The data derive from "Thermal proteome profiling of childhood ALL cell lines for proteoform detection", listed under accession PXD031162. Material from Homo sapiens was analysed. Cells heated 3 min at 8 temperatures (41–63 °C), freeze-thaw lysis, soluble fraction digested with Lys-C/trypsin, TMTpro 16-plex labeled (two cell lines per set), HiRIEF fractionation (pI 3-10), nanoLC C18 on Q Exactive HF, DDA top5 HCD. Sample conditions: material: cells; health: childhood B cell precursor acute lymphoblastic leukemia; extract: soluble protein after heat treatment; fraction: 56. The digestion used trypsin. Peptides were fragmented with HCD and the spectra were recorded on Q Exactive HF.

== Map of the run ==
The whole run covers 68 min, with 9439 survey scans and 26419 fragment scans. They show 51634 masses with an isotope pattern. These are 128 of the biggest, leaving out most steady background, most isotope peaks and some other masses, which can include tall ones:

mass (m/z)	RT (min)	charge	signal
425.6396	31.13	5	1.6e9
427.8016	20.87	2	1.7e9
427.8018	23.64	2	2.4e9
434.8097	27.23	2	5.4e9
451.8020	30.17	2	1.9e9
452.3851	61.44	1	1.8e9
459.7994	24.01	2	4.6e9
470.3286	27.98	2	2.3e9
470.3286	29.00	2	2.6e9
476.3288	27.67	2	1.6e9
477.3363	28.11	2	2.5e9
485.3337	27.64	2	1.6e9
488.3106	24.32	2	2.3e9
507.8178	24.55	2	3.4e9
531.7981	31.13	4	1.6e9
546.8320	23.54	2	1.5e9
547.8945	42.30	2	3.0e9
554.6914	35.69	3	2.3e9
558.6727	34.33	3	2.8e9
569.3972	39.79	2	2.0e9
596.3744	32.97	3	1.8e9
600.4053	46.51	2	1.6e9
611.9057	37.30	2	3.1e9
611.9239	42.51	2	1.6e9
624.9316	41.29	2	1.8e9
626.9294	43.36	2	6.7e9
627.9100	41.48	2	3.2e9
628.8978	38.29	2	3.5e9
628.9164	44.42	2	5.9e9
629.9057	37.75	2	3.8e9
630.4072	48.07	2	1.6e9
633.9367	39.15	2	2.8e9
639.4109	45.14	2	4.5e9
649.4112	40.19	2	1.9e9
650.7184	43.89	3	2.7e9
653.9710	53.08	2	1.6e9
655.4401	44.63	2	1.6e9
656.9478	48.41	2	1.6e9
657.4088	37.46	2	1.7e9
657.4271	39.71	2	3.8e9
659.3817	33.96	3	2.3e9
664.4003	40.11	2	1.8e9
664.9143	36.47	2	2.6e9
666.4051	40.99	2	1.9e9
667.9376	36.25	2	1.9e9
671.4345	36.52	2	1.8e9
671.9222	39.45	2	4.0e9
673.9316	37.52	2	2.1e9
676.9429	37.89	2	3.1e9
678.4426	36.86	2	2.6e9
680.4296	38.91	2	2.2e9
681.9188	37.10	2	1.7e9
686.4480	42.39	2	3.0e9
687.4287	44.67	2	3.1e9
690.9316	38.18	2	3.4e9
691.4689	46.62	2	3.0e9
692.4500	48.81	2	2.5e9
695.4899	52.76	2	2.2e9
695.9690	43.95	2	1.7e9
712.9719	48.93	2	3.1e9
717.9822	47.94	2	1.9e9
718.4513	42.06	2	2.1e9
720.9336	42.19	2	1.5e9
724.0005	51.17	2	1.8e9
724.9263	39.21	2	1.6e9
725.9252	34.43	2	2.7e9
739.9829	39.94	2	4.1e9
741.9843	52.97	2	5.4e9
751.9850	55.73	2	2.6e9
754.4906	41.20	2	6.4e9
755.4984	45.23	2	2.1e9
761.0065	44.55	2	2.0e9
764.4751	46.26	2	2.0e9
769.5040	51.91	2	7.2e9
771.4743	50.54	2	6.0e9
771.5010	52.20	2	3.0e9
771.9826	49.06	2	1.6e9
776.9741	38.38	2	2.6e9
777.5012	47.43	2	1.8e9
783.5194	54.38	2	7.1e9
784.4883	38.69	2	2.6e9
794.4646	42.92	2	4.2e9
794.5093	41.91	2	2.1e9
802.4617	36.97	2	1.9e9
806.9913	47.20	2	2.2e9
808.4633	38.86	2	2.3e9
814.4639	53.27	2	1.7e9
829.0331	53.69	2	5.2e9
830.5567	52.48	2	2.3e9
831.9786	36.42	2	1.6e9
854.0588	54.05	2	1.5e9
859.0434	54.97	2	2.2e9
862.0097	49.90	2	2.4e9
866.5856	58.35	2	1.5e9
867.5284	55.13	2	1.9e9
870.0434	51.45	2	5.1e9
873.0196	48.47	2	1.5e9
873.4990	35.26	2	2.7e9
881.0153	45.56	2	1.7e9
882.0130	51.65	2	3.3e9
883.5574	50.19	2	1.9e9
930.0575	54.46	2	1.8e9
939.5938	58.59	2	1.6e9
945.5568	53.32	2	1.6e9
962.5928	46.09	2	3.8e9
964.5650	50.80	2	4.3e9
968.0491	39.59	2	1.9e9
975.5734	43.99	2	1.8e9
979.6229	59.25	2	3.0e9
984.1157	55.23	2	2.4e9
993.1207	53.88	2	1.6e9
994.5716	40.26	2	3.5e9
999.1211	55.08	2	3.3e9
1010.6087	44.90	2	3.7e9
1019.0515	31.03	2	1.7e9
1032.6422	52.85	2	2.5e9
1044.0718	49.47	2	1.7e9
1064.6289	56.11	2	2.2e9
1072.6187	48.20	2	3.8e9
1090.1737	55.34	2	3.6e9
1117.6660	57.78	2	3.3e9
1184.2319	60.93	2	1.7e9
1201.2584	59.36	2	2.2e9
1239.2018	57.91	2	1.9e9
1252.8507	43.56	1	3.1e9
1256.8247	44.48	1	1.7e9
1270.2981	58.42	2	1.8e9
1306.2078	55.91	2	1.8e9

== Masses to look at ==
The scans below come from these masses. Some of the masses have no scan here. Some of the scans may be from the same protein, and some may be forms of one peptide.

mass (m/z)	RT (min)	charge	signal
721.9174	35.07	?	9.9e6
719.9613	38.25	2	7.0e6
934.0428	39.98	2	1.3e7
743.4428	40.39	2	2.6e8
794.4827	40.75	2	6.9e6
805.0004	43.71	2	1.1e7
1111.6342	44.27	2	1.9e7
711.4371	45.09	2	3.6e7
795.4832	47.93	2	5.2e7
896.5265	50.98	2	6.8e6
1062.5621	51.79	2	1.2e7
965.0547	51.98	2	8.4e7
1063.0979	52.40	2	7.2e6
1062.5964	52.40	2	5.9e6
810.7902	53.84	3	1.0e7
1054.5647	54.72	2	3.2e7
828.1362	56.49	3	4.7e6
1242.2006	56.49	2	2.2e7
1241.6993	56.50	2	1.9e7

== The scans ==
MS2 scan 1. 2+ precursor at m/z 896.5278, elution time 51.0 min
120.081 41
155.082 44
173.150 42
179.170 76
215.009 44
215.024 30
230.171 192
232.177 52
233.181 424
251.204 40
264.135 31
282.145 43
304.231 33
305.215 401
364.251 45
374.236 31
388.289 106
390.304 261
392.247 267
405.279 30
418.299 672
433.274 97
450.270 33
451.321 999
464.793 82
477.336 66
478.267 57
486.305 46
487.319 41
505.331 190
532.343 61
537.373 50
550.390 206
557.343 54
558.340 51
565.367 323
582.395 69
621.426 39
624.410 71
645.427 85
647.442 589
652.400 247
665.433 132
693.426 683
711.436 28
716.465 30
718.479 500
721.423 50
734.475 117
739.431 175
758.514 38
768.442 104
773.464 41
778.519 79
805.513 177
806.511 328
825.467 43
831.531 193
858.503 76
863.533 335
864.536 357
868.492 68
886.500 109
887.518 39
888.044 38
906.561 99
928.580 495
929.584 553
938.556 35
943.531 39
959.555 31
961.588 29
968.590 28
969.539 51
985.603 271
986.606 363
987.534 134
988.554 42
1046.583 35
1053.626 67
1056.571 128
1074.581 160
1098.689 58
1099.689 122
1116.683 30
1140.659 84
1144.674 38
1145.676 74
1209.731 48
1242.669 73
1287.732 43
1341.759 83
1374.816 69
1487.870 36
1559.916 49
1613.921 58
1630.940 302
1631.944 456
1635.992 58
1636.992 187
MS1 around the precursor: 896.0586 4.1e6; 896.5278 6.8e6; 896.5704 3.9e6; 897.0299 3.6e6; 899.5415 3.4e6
Peptide: (tmtpro)-SLFSFTSPAVK(tmtpro)
P(correct): 0.99
Source protein: Mothers against decapentaplegic homolog 5 (SMAD5, Q99717) (or a close relative)
Interpreted peaks:
F immonium	120.081
whole tag	305.215
a1	364.251
b1	392.247
y1	451.321
a2	477.336
b2-H2O	487.319
b2	505.331
y2	550.390
y3	621.426
a3	624.410
b3	652.400
a4	711.436
y4	718.479
b4-H2O	721.423
b4	739.431
y5	805.513
a5	858.503
b5-H2O	868.492
b5	886.500
parent-H2O++	887.518
y6	906.561
b6-H2O	969.539
a7	1046.583
y7	1053.626
b7-H2O	1056.571
b7	1074.581
y8	1140.659
b9	1242.669
y9	1287.732

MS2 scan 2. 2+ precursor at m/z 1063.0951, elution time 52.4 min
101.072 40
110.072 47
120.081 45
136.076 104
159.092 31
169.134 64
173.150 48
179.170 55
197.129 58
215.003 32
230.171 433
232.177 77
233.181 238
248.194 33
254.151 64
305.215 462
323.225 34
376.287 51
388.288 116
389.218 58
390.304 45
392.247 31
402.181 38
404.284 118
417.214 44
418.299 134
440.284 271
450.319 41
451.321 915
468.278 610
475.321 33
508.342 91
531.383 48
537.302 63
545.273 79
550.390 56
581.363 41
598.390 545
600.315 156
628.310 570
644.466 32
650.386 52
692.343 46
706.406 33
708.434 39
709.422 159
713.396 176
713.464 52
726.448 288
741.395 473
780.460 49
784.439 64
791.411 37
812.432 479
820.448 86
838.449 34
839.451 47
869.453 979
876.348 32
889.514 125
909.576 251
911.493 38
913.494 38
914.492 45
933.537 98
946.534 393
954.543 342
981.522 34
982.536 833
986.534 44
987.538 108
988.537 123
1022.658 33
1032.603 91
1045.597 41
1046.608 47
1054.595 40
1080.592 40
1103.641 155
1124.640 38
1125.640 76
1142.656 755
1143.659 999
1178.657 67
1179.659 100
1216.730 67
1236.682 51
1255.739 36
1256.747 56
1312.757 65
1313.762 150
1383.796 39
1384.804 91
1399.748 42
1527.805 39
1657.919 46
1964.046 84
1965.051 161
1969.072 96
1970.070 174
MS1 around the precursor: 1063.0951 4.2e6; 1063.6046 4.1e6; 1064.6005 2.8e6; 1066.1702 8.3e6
Peptide: (tmtpro)-YC(cam)LAGLPVGYQFK(tmtpro) with an M+1 precursor
P(correct): 0.99
Source protein: Protein sidekick-2 (SDK2, Q58EX2)
Interpreted peaks:
Q immonium	101.072
F immonium	120.081
Y immonium	136.076
int(PV-CO)	169.134
int(PV)	197.129
int(PVG)	254.151
whole tag	305.215
int(C(cam)LAG)	402.181
int(PVGY)	417.214
a1	440.284
y1	451.321
b1	468.278
int(PVGYQ)	545.273
y2-NH3	581.363
y2	598.390
a2	600.315
b2	628.310
int(PVGYQF)	692.343
y3-H2O	708.434
y3-NH3	709.422
a3	713.396
y3	726.448
b3	741.395
a4	784.439
b4	812.432
y12-NH3++	820.448
b5	869.453
y4	889.514
y5	946.534
a6	954.543
b6	982.536
y6	1045.597
y6 isotope	1046.608
y7	1142.656
y7 isotope	1143.659
b8	1178.657
b8 isotope	1179.659
y8	1255.739
y8 isotope	1256.747
y9	1312.757
y9 isotope	1313.762
y10	1383.796
y10 isotope	1384.804

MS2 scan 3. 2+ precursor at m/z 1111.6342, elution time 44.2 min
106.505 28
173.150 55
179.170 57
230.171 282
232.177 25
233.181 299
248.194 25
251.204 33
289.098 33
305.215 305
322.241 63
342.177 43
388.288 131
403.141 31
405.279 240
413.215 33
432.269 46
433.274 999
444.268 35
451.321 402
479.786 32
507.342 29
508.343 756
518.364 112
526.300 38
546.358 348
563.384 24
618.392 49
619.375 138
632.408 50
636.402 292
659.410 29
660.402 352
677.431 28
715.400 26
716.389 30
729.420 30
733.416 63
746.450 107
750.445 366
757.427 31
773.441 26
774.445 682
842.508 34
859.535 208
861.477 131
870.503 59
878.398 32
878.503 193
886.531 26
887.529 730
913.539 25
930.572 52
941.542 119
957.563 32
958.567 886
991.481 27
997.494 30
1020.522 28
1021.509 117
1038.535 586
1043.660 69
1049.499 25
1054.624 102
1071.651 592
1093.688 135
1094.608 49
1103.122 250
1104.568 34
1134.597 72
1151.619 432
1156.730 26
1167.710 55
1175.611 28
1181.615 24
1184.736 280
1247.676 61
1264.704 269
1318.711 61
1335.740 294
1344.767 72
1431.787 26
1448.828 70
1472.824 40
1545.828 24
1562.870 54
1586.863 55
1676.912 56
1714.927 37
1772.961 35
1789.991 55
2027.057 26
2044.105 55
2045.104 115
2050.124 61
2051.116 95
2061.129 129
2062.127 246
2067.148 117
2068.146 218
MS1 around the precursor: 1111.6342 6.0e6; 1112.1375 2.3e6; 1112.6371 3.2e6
Peptide: (tmtpro)-QLNNLALLC(cam)QNQGK(tmtpro)
P(correct): 0.99
Source protein: Isoform J of Kinesin light chain 1 (KLC1, Q07866-4) (or a close relative)
Interpreted peaks:
int(C(cam)Q)	289.098
whole tag	305.215
int(LNN)	342.177
int(C(cam)QN)	403.141
a1	405.279
int(NNLA)	413.215
b1	433.274
y1	451.321
y2	508.343
a2	518.364
b2	546.358
y3-H2O	618.392
y3-NH3	619.375
a3	632.408
y3	636.402
b3	660.402
y4-NH3	733.416
a4	746.450
y4	750.445
b4	774.445
a5	859.535
y5-NH3	861.477
b5-NH3	870.503
y5	878.503
b5	887.529
a6	930.572
b6-NH3	941.542
b6	958.567
y6-NH3	1021.509
y6	1038.535
a7	1043.660
b7-NH3	1054.624
b7	1071.651
parent-NH3++	1103.122
y7-NH3	1134.597
y7	1151.619
b8-NH3	1167.710
b8	1184.736
y8-NH3	1247.676
y8	1264.704
y9-NH3	1318.711
y9	1335.740
b9	1344.767
y10-NH3	1431.787
y10	1448.828
b10	1472.824
y11-NH3	1545.828
y11	1562.870
b11	1586.863
y12	1676.912
b12	1714.927
y13-NH3	1772.961
y13	1789.991

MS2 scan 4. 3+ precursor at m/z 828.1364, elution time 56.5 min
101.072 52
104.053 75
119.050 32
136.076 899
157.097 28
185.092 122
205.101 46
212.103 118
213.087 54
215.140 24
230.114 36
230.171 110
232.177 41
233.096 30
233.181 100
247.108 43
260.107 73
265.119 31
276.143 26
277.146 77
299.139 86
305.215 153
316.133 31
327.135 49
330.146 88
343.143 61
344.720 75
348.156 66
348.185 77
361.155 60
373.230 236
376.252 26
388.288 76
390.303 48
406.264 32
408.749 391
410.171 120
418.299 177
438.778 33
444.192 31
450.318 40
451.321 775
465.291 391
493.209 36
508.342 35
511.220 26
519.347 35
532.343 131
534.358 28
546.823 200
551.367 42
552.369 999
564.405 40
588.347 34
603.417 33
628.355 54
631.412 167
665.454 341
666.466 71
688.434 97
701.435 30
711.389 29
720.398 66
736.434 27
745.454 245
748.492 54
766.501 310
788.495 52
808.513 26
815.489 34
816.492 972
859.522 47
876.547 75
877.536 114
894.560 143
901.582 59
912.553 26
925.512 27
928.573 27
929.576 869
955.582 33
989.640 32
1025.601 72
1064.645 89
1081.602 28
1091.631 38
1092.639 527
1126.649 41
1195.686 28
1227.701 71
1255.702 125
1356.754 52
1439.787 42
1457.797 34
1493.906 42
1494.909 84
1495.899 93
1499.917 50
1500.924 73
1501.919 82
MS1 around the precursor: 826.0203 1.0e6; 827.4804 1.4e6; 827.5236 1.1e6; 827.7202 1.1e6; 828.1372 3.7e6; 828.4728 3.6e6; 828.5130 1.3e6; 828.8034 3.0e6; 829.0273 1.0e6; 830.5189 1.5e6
Peptide: (tmtpro)-LNVGGALYYTTMQTLTK(tmtpro)
P(correct): 0.99
Source protein: BTB/POZ domain-containing adapter for CUL3-mediated RhoA degradation protein 3 (KCTD10, Q9H3F6)
Interpreted peaks:
Q immonium	101.072
M immonium	104.053
Y immonium	136.076
int(VG)	157.097
int(TM-CO)	205.101
int(QT-H2O)	212.103
int(TL)	215.140
int(QT)	230.114
int(TM)	233.096
int(YT-H2O)	247.108
int(MQ)	260.107
int(YT)	265.119
int(YY-CO)	299.139
whole tag	305.215
int(YY)	327.135
int(TMQ-H2O)	343.143
int(TMQ)	361.155
a1	390.303
b1	418.299
y5-H2O++	438.778
y1	451.321
b2	532.343
y2-H2O	534.358
y2	552.369
a3	603.417
b3	631.412
y3	665.454
b4	688.434
b5	745.454
y4-H2O	748.492
y4	766.501
a6	788.495
b6	816.492
y5-H2O	876.547
y5-NH3	877.536
y5	894.560
a7	901.582
b7-NH3	912.553
b7	929.576
y6	1025.601
a8	1064.645
b8	1092.639
y7	1126.649
y8	1227.701
b9	1255.702
b10	1356.754
b11-H2O	1439.787
b11	1457.797

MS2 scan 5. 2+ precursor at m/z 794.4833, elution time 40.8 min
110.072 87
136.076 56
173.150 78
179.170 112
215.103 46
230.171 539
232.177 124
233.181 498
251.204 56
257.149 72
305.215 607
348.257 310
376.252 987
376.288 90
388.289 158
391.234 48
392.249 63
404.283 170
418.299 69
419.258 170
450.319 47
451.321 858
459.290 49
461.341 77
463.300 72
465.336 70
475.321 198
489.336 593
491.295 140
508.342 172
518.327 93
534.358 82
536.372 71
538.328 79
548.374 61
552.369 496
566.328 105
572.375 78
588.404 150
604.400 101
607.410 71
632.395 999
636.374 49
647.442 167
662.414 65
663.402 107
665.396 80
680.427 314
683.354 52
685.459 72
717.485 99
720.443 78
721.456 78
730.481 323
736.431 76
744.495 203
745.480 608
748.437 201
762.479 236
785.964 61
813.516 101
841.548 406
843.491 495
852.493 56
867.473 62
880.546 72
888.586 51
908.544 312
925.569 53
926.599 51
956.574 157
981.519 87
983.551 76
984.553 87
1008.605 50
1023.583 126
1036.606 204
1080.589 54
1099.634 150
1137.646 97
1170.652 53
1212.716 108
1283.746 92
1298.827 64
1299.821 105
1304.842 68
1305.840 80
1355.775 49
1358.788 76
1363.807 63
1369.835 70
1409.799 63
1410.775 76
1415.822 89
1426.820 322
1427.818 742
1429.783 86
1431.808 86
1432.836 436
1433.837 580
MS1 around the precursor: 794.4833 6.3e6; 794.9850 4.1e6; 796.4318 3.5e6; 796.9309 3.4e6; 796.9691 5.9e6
Peptide: (tmtpro)-ALE(me)IYQTK(tmtpro)
P(correct): 0.90
Source protein: Isoform J of Kinesin light chain 1 (KLC1, Q07866-4) (or a close relative)
Interpreted peaks:
Y immonium	136.076
int(LE(me))	257.149
whole tag	305.215
a1	348.257
b1	376.252
y1	451.321
a2	461.341
b2	489.336
y2-H2O	534.358
y2	552.369
a3	604.400
b3	632.395
y3-H2O	662.414
y3-NH3	663.402
y3	680.427
a4	717.485
b4	745.480
parent-NH3++	785.964
y4	843.491
a5	880.546
b5	908.544
y5	956.574
a6	1008.605
b6	1036.606
y6	1099.634
b7	1137.646
y7	1212.716

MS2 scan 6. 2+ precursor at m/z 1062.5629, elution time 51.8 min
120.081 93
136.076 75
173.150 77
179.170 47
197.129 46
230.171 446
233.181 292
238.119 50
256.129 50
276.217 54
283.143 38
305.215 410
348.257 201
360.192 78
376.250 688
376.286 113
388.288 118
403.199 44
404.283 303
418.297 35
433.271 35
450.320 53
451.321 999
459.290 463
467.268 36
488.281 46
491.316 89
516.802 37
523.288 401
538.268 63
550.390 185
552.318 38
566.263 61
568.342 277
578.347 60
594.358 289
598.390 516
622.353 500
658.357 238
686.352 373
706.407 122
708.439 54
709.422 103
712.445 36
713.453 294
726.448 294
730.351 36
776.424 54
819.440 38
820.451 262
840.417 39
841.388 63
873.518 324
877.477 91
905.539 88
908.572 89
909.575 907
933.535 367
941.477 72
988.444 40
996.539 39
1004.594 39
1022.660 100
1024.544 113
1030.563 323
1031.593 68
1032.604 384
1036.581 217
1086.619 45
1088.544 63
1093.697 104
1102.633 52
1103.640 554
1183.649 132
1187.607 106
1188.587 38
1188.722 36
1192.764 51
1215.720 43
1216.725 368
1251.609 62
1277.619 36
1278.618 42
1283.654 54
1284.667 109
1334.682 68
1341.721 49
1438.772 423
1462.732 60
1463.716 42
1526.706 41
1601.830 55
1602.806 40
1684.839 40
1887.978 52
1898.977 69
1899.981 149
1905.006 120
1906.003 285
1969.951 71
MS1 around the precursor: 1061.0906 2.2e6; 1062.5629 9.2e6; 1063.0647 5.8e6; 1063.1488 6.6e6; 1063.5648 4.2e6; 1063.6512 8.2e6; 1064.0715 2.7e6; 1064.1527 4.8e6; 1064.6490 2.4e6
Peptide: (tmtpro)-AM(ox)YPGTFYFQFK(tmtpro)
P(correct): 0.99
Source protein: DNA dC->dU-editing enzyme APOBEC-3C (APOBEC3C, Q9NRW3)
Interpreted peaks:
F immonium	120.081
Y immonium	136.076
int(PGT-H2O)	238.119
int(PGT)	256.129
whole tag	305.215
a1	348.257
b1	376.250
int(PGTF)	403.199
y1	451.321
b2-CH4SO	459.290
b2	523.288
int(PGTFY)	566.263
y2	598.390
b3-CH4SO	622.353
a3	658.357
b3	686.352
y3-H2O	708.439
y3-NH3	709.422
y3	726.448
b5-CH4SO	776.424
y4	873.518
b6-CH4SO	877.477
b6	941.477
b7-CH4SO	1024.544
parent-CH4SO++	1030.563
y5	1036.581
b7	1088.544
y6	1183.649
b8-CH4SO	1187.607
b8	1251.609
b9-CH4SO	1334.682
y8	1341.721
y9	1438.772
b10-CH4SO	1462.732
y10	1601.830

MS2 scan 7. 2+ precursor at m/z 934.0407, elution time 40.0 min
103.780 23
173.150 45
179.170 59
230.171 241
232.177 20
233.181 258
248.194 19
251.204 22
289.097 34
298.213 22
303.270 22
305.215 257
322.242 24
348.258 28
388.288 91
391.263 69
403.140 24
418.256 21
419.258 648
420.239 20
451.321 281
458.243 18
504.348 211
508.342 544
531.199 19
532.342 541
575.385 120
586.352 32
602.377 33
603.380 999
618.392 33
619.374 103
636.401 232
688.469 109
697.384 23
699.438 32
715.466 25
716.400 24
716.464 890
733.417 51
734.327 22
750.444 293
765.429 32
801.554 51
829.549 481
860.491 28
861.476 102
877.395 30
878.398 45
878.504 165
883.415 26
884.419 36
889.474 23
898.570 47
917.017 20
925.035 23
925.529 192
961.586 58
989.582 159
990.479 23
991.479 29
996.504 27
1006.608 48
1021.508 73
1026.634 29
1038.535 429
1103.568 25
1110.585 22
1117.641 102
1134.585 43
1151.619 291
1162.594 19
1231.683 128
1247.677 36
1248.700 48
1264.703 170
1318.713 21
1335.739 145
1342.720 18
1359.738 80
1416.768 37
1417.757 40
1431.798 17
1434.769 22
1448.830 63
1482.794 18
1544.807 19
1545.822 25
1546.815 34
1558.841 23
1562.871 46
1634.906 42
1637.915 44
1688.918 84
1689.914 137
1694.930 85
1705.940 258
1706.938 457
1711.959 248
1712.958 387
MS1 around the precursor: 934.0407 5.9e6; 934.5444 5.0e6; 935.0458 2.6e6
Relative to scan 3, this peptide measures about 355.19 Da lighter. Recurring here: that scan's y3, y4, y5, y6, y7, y8, y9 and y10. Moved by the same mass: that scan's b4 to 419.258 (b1 here), b5 to 532.342 (b2 here), b6 to 603.380 (b3 here), b7 to 716.464 (b4 here), b8 to 829.549 (b5 here).
Peptide: (tmtpro)-NLALLC(cam)QNQGK(tmtpro)
P(correct): 0.99
Source protein: Isoform J of Kinesin light chain 1 (KLC1, Q07866-4) (or a close relative)
Interpreted peaks:
int(C(cam)Q)	289.097
int(LAL)	298.213
whole tag	305.215
a1	391.263
int(C(cam)QN)	403.140
b1	419.258
y1	451.321
int(ALLC(cam))	458.243
a2	504.348
y2	508.342
int(C(cam)QNQ)	531.199
b2	532.342
a3	575.385
b3-NH3	586.352
b3	603.380
y3-H2O	618.392
y3-NH3	619.374
y3	636.401
a4	688.469
b4-NH3	699.438
y10-NH3++	716.400
b4	716.464
y4-NH3	733.417
y4	750.444
a5	801.554
b5	829.549
y5-NH3	861.476
y5	878.504
parent-H2O++	925.035
parent-NH3++	925.529
a6	961.586
b6	989.582
y6-NH3	1021.508
y6	1038.535
b7	1117.641
y7-NH3	1134.585
y7	1151.619
b8	1231.683
y8-NH3	1247.677
y8	1264.703
y9-NH3	1318.713
y9	1335.739
b9-NH3	1342.720
b9	1359.738
b10	1416.768
y10-NH3	1431.798
y10	1448.830

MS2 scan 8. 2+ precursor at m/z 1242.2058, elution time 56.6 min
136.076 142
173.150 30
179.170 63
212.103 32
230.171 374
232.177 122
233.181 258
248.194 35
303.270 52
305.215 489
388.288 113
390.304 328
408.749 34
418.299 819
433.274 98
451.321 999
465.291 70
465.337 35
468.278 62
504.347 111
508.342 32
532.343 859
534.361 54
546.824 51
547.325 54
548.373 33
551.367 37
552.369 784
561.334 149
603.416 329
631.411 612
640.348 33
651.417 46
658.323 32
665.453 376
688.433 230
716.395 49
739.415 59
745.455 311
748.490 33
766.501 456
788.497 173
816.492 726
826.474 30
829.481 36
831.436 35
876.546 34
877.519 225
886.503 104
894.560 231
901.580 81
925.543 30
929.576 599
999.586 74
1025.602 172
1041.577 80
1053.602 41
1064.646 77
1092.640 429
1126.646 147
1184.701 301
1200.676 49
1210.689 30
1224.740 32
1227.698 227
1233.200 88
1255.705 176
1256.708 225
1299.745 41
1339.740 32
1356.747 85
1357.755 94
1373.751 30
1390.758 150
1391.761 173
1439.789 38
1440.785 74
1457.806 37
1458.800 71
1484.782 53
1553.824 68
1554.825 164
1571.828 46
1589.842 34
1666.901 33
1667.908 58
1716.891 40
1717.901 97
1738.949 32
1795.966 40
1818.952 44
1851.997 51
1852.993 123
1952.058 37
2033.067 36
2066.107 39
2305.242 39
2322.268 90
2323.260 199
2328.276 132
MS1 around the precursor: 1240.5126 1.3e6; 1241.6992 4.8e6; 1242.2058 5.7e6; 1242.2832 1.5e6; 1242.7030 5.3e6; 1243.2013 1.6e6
Peptide: (tmtpro)-LNVGGALYYTTMQTLTK(tmtpro) with an M+1 precursor
P(correct): 0.99
Source protein: BTB/POZ domain-containing adapter for CUL3-mediated RhoA degradation protein 3 (KCTD10, Q9H3F6)
Interpreted peaks:
Y immonium	136.076
whole tag	305.215
a1	390.304
b1	418.299
y1	451.321
a2	504.347
b2	532.343
y2-H2O	534.361
y2	552.369
a3	603.416
b3	631.411
y3	665.453
b4	688.433
b5	745.455
y4-H2O	748.490
y4	766.501
a6	788.497
b6	816.492
y5-H2O	876.546
y5	894.560
a7	901.580
b7	929.576
y6	1025.602
a8	1064.646
b8	1092.640
y7	1126.646
y8	1227.698
b9	1255.705
b9 isotope	1256.708
b10	1356.747
b10 isotope	1357.755
y9	1390.758
y9 isotope	1391.761
b11-H2O	1439.789
b11-NH3	1440.785
b11	1457.806
b11 isotope	1458.800
y10	1553.824
y10 isotope	1554.825
y11	1666.901
y11 isotope	1667.908
b13	1716.891
b13 isotope	1717.901
y14	1851.997
y14 isotope	1852.993

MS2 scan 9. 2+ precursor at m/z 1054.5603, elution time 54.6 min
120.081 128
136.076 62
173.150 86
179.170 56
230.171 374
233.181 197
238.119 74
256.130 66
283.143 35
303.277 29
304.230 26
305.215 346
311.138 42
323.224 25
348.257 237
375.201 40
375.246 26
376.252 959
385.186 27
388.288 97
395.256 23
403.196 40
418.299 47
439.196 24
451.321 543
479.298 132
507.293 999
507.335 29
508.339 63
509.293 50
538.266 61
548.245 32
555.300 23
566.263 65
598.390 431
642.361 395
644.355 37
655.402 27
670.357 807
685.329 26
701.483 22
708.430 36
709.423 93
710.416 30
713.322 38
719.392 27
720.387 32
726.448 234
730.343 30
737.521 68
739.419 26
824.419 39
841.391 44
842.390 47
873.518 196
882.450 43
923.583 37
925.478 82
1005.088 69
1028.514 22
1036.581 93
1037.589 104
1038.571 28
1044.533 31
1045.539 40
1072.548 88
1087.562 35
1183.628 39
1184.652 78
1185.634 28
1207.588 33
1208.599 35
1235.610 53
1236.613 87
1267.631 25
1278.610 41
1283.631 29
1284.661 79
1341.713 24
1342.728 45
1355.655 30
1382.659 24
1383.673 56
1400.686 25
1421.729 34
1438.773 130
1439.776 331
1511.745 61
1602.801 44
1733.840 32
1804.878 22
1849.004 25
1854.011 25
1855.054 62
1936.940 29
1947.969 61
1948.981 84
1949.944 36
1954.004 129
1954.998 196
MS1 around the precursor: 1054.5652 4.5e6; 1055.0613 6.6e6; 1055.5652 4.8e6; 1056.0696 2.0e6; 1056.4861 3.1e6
Compared with scan 6, this peptide measures about 16.01 Da lighter. Recurring here: that scan's b1, y1, y2, y3, y4, y5, y8 and y9. Shifted by that mass: that scan's b2 to 507.293, b3 to 670.357, b6 to 925.478, b7 to 1072.548, b8 to 1235.610.
Peptide: (tmtpro)-AMYPGTFYFQFK(tmtpro)
P(correct): 0.99
Source protein: DNA dC->dU-editing enzyme APOBEC-3C (APOBEC3C, Q9NRW3)
Interpreted peaks:
F immonium	120.081
Y immonium	136.076
int(PGT-H2O)	238.119
int(PGT)	256.130
int(FY-CO)	283.143
whole tag	305.215
int(FY)	311.138
a1	348.257
b1	376.252
int(PGTF)	403.196
int(YFQ)	439.196
y1	451.321
a2	479.298
b2	507.293
int(PGTFY)	566.263
y2	598.390
a3	642.361
b3	670.357
y3-NH3	709.423
y3	726.448
y4	873.518
b6	925.478
y5	1036.581
y5 isotope	1037.589
b7	1072.548
b8	1235.610
y8	1341.713
y9	1438.773

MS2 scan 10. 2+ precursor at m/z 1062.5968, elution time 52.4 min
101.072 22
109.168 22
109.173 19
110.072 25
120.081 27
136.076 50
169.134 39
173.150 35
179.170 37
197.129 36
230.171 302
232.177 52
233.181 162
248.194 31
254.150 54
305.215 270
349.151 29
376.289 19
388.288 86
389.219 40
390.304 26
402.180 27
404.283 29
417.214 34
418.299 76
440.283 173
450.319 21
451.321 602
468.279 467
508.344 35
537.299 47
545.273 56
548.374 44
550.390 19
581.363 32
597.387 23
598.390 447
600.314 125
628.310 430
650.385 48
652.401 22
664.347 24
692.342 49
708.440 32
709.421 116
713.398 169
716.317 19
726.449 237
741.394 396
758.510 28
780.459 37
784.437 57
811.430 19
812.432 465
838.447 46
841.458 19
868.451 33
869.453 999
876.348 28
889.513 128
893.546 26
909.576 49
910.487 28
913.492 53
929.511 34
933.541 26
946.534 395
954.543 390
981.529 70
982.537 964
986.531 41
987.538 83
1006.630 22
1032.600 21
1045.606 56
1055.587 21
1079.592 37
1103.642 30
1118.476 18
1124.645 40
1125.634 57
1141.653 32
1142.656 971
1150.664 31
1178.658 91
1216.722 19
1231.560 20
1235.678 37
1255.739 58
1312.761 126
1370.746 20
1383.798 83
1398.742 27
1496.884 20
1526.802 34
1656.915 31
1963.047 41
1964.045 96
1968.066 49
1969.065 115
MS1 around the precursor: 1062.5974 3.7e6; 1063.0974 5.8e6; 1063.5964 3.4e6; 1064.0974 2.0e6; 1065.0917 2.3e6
Peptide: (tmtpro)-YC(cam)LAGLPVGYQFK(tmtpro)
P(correct): 0.99
Source protein: Protein sidekick-2 (SDK2, Q58EX2)
Interpreted peaks:
Q immonium	101.072
F immonium	120.081
Y immonium	136.076
int(PV-CO)	169.134
int(PV)	197.129
int(PVG)	254.150
whole tag	305.215
int(GYQ)	349.151
int(C(cam)LAG)	402.180
int(PVGY)	417.214
a1	440.283
y1	451.321
b1	468.279
int(PVGYQ)	545.273
y2-NH3	581.363
y2	598.390
a2	600.314
b2	628.310
int(PVGYQF)	692.342
y3-H2O	708.440
y3-NH3	709.421
a3	713.398
y3	726.449
b3	741.394
a4	784.437
b4	812.432
a5	841.458
b5	869.453
y4	889.513
y5-NH3	929.511
y5	946.534
a6	954.543
b6	982.537
y6	1045.606
b7	1079.592
y7-NH3	1125.634
y7	1142.656
a8	1150.664
b8	1178.658
b9	1235.678
y8	1255.739
y9	1312.761
a10	1370.746
y10	1383.798
b10	1398.742
y11	1496.884
b11	1526.802
y12	1656.915

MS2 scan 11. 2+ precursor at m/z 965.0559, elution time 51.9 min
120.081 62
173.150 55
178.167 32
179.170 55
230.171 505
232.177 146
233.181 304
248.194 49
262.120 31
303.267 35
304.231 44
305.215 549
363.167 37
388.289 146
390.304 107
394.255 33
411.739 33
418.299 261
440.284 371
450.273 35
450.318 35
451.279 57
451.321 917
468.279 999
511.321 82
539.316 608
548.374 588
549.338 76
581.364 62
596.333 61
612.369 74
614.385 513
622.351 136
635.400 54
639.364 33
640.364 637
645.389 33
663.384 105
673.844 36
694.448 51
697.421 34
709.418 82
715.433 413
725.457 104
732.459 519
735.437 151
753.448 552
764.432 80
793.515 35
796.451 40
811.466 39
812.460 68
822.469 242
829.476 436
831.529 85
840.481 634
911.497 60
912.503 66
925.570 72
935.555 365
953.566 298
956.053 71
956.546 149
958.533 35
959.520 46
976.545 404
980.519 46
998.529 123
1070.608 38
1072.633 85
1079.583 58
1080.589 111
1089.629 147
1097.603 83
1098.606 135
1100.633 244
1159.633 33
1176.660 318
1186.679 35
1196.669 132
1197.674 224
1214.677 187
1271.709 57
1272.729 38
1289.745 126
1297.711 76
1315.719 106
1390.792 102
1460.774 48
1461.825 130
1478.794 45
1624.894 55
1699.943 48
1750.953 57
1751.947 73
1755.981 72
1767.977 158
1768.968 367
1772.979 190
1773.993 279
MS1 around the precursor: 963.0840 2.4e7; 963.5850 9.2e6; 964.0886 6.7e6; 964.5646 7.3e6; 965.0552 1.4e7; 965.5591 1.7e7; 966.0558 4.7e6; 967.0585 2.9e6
Peptide: (tmtpro)-YATLSLFNTYK(tmtpro)
P(correct): 0.99
Source protein: Protein PRRC2C (PRRC2C, Q9Y520)
Interpreted peaks:
F immonium	120.081
int(FN)	262.120
whole tag	305.215
int(FNT)	363.167
a1	440.284
y1	451.321
b1	468.279
a2	511.321
b2	539.316
a3	612.369
y2	614.385
b3-H2O	622.351
b3	640.364
y3-H2O	697.421
y3	715.433
a4	725.457
b4-H2O	735.437
b4	753.448
y4-H2O	811.466
b5-H2O	822.469
y4	829.476
b5	840.481
a6	925.570
b6-H2O	935.555
b6	953.566
parent-H2O++	956.053
parent-NH3++	956.546
y5-H2O	958.533
y5-NH3	959.520
y5	976.545
a7	1072.633
y6	1089.629
b7	1100.633
y7-NH3	1159.633
y7	1176.660
a8	1186.679
b8-H2O	1196.669
b8	1214.677
y8-NH3	1272.729
y8	1289.745
b9-H2O	1297.711
b9	1315.719
y9	1390.792
b10-H2O	1460.774
y10	1461.825
b10	1478.794

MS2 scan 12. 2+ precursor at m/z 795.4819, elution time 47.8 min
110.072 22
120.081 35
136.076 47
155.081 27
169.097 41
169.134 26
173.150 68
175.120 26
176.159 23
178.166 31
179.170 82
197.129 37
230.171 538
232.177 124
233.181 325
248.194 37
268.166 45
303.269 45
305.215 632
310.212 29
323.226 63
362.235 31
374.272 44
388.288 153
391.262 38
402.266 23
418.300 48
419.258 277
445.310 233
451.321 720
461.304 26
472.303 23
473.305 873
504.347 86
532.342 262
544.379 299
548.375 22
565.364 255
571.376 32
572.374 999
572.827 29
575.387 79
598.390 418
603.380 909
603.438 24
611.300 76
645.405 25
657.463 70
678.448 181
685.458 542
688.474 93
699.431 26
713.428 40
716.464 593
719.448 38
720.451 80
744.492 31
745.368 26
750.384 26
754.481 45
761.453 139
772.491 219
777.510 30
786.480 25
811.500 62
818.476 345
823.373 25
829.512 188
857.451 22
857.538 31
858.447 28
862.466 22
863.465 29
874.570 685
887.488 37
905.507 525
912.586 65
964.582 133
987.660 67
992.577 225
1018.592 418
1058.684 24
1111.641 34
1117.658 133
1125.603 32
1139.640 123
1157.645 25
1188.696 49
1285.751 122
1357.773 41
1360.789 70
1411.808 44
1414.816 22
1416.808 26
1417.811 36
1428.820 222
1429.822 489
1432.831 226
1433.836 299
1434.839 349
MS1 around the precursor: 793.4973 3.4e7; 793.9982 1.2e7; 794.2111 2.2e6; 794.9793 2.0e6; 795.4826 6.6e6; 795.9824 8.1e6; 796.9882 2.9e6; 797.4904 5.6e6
Peptide: (tmtpro)-PAVLSGYFK(tmtpro)
P(correct): 0.99
Source protein: Protein PRRC2C (PRRC2C, Q9Y520)
Interpreted peaks:
F immonium	120.081
Y immonium	136.076
whole tag	305.215
a1	374.272
b1	402.266
a2	445.310
y1	451.321
b2	473.305
a3	544.379
b3	572.374
y2	598.390
a4	657.463
b4	685.458
a5	744.492
b5-H2O	754.481
y3	761.453
b5	772.491
parent-H2O++	786.480
b6-H2O	811.500
y4	818.476
b6	829.512
y5	905.507
a7	964.582
b7	992.577
y6	1018.592
y7	1117.658
b8	1139.640
y8	1188.696

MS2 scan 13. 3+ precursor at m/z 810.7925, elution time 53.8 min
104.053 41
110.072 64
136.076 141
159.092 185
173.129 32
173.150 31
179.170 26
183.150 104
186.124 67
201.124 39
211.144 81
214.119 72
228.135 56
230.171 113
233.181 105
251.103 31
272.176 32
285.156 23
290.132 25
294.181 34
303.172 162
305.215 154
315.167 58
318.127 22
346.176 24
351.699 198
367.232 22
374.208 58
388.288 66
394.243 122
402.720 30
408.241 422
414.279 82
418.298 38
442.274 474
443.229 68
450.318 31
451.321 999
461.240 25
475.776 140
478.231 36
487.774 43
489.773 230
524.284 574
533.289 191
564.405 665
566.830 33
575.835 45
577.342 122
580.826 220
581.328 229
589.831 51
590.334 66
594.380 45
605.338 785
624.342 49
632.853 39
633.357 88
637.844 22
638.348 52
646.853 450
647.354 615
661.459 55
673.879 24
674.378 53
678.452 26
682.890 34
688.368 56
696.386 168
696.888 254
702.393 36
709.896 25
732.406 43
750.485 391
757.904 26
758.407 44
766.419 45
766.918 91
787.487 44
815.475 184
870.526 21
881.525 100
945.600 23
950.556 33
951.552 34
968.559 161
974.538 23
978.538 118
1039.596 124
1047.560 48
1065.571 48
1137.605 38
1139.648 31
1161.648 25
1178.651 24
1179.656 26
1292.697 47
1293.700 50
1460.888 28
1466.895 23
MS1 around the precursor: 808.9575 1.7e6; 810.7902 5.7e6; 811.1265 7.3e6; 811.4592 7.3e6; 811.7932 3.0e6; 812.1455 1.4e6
Peptide: (tmtpro)-HYPLYSLNVASMWLK(tmtpro)
P(correct): 0.99
Source protein: N-lysine methyltransferase SMYD2 (SMYD2, Q9NRG4)
Interpreted peaks:
M immonium	104.053
H immonium	110.072
Y immonium	136.076
W immonium	159.092
int(SL-CO)	173.129
int(PL-CO)	183.150
int(NV-CO)	186.124
int(SL)	201.124
int(PL)	211.144
int(NV)	214.119
int(LN)	228.135
int(YS)	251.103
int(NVA)	285.156
int(MW-CO)	290.132
b2++	303.172
whole tag	305.215
int(SLN)	315.167
int(MW)	318.127
b3++	351.699
y3-NH3++	367.232
int(YPL)	374.208
b4++	408.241
a1	414.279
b1	442.274
y1	451.321
int(PLYS)	461.240
y5-H2O++	475.776
int(YSLN)	478.231
b5++	489.773
b6-H2O++	524.284
b6++	533.289
y2	564.405
a2	577.342
b7-H2O++	580.826
b7-H2O++ isotope	581.328
b7++	589.831
b7++ isotope	590.334
b2	605.338
b8-H2O++	637.844
b8++	646.853
b8++ isotope	647.354
int(PLYSLN)	688.368
b9++	696.386
b9++ isotope	696.888
b3	702.393
y3	750.485
b11-H2O++	766.419
b4	815.475
y4	881.525
y5	968.559
b5	978.538
y6	1039.596
b6-H2O	1047.560
b6	1065.571
b7	1178.651
b7 isotope	1179.656
b8	1292.697
b8 isotope	1293.700

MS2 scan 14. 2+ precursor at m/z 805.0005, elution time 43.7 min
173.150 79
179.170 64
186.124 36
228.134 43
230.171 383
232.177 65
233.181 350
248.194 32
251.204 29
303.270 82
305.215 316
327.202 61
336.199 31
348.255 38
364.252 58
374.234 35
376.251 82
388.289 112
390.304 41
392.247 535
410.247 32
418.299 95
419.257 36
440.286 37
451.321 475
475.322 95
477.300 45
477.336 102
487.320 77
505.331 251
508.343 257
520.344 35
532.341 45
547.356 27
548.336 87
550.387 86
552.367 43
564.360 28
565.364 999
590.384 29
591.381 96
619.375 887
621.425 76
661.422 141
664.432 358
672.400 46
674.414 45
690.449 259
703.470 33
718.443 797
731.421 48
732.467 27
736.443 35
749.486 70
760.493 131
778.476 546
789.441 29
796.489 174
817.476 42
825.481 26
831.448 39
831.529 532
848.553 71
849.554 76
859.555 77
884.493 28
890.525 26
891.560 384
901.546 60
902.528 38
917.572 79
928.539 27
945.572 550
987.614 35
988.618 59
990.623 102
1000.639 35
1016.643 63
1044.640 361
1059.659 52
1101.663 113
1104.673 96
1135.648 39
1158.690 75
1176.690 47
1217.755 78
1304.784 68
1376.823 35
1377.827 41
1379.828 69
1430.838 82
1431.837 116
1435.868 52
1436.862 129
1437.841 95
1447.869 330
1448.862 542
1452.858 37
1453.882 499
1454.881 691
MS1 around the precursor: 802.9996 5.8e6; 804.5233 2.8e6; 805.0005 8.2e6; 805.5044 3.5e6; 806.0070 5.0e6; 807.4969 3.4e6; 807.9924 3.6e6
Peptide: (tmtpro)-SLNVLNVGGK(tmtpro)
P(correct): 0.99
Source protein: Isoform J of Kinesin light chain 1 (KLC1, Q07866-4) (or a close relative)
Interpreted peaks:
int(LN)	228.134
whole tag	305.215
int(LNV)	327.202
a1	364.252
b1	392.247
int(LNVL)	440.286
y1	451.321
a2	477.336
b2-H2O	487.320
b2	505.331
y2	508.343
y3-H2O	547.356
y3-NH3	548.336
y3	565.364
a3	591.381
b3	619.375
y4	664.432
a4	690.449
b4	718.443
y5	778.476
parent-NH3++	796.489
b5	831.529
y6	891.560
a6	917.572
b6-NH3	928.539
b6	945.572
y7	990.623
a7	1016.643
b7	1044.640
b8	1101.663
y8	1104.673
b9	1158.690
y9	1217.755

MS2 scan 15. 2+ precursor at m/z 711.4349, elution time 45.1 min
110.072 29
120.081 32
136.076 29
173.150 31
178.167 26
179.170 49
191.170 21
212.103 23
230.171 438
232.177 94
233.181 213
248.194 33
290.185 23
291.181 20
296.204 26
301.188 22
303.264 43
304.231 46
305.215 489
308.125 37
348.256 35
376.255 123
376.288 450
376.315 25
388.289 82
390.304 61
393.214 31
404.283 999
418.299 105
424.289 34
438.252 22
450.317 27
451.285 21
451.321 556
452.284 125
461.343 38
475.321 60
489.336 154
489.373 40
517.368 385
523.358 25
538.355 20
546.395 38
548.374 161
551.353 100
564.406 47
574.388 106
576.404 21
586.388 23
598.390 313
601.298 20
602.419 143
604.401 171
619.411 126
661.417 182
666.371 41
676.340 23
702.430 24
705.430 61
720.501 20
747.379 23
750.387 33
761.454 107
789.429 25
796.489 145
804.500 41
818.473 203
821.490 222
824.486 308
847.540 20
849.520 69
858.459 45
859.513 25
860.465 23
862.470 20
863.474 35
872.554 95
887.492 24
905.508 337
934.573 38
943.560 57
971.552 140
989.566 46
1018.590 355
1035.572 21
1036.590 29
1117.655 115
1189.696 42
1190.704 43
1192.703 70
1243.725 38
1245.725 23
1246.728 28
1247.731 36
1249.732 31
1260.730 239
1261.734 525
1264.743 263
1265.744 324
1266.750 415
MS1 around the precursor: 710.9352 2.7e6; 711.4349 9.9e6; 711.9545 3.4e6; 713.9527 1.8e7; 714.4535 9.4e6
Relative to scan 12, the neutral mass is about 168.09 Da lighter. Recurring here: that scan's y1, y2, y3, y4, y5 and y6. Moved by the same mass: that scan's b3 to 404.283 (b1 here), b4 to 517.368 (b2 here), b5 to 604.401 (b3 here), b6 to 661.417 (b4 here), b7 to 824.486 (b5 here).
Peptide: (tmtpro)-VLSGYFK(tmtpro)
P(correct): 0.99
Source protein: Protein PRRC2C (PRRC2C, Q9Y520)
Interpreted peaks:
F immonium	120.081
Y immonium	136.076
whole tag	305.215
int(SGY)	308.125
a1	376.288
b1	404.283
y1	451.321
a2	489.373
b2	517.368
a3	576.404
b3-H2O	586.388
y2	598.390
b3	604.401
b4	661.417
parent-H2O++	702.430
y3	761.454
a5	796.489
y4	818.473
b5	824.486
y5-H2O	887.492
y5	905.508
a6	943.560
b6	971.552
y6	1018.590

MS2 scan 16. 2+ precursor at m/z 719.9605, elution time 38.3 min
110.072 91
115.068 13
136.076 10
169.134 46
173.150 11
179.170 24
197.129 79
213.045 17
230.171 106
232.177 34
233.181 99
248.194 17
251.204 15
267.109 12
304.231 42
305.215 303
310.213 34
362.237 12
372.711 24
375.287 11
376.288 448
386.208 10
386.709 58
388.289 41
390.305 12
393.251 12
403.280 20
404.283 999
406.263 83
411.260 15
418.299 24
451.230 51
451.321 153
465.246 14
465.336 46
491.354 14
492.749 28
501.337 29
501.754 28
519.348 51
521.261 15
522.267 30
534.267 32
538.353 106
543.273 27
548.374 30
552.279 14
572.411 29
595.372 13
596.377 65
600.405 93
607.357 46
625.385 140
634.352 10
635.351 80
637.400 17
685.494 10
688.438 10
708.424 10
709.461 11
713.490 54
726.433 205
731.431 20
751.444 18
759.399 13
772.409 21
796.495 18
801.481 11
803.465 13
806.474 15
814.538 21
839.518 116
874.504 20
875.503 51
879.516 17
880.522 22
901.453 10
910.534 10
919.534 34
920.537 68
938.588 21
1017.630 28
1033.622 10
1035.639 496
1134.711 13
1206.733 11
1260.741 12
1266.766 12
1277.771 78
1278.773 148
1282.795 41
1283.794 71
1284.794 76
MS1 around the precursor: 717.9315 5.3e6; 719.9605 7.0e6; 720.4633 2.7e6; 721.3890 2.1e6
Peptide: (tmtpro)-VPVITSSK(tmtpro)
P(correct): 0.99
Source protein: BTB/POZ domain-containing adapter for CUL3-mediated RhoA degradation protein 3 (KCTD10, Q9H3F6)
Interpreted peaks:
int(PV-CO)	169.134
int(PV)	197.129
whole tag	305.215
int(PVI)	310.213
a1	376.288
b1	404.283
y5-H2O++	411.260
y1	451.321
b2	501.337
y2	538.353
a3	572.411
b3	600.405
y3	625.385
a4	685.494
y4-H2O	708.424
b4	713.490
y4	726.433
b5	814.538
y5	839.518
y6	938.588
y7-H2O	1017.630
y7	1035.639

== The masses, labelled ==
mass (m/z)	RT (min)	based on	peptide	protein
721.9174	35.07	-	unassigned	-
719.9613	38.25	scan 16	(tmtpro)-VPVITSSK(tmtpro)	KCTD10
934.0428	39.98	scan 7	(tmtpro)-NLALLC(cam)QNQGK(tmtpro)	KLC1 (or a close relative)
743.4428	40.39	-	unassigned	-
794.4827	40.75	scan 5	(tmtpro)-ALE(me)IYQTK(tmtpro)	KLC1 (or a close relative)
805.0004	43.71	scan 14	(tmtpro)-SLNVLNVGGK(tmtpro)	KLC1 (or a close relative)
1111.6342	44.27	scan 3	(tmtpro)-QLNNLALLC(cam)QNQGK(tmtpro)	KLC1 (or a close relative)
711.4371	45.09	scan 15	(tmtpro)-VLSGYFK(tmtpro)	PRRC2C
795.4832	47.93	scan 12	(tmtpro)-PAVLSGYFK(tmtpro)	PRRC2C
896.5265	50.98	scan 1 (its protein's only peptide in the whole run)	(tmtpro)-SLFSFTSPAVK(tmtpro)	SMAD5 (or a close relative) (rests on one peptide)
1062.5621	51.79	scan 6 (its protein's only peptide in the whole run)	(tmtpro)-AM(ox)YPGTFYFQFK(tmtpro)	APOBEC3C (rests on one peptide)
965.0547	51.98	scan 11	(tmtpro)-YATLSLFNTYK(tmtpro)	PRRC2C
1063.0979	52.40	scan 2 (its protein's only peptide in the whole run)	(tmtpro)-YC(cam)LAGLPVGYQFK(tmtpro) with an M+1 precursor	SDK2 (rests on one peptide)
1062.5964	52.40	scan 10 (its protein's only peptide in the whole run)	(tmtpro)-YC(cam)LAGLPVGYQFK(tmtpro)	SDK2 (rests on one peptide)
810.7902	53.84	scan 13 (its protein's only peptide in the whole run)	(tmtpro)-HYPLYSLNVASMWLK(tmtpro)	SMYD2 (rests on one peptide)
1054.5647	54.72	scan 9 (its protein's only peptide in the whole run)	(tmtpro)-AMYPGTFYFQFK(tmtpro)	APOBEC3C (rests on one peptide)
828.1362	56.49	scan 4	(tmtpro)-LNVGGALYYTTMQTLTK(tmtpro)	KCTD10
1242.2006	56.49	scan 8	(tmtpro)-LNVGGALYYTTMQTLTK(tmtpro) with an M+1 precursor	KCTD10
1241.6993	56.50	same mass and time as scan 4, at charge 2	(tmtpro)-LNVGGALYYTTMQTLTK(tmtpro)	KCTD10

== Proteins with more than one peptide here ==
- Scans 3, 5, 7 and 14: 4 peptides of Isoform J of Kinesin light chain 1 (KLC1, Q07866-4). These scans cover residues 341-354, 365-372 and 600-609 of its 637 residues. Each could also come from a close relative.
- Scans 4, 8 and 16: 2 peptides of BTB/POZ domain-containing adapter for CUL3-mediated RhoA degradation protein 3 (KCTD10, Q9H3F6). These scans cover residues 36-52 and 140-147 of its 313 residues.
- Scans 11, 12 and 15: 3 peptides of Protein PRRC2C (PRRC2C, Q9Y520). These scans cover residues 17-27 and 657-665 of its 2896 residues.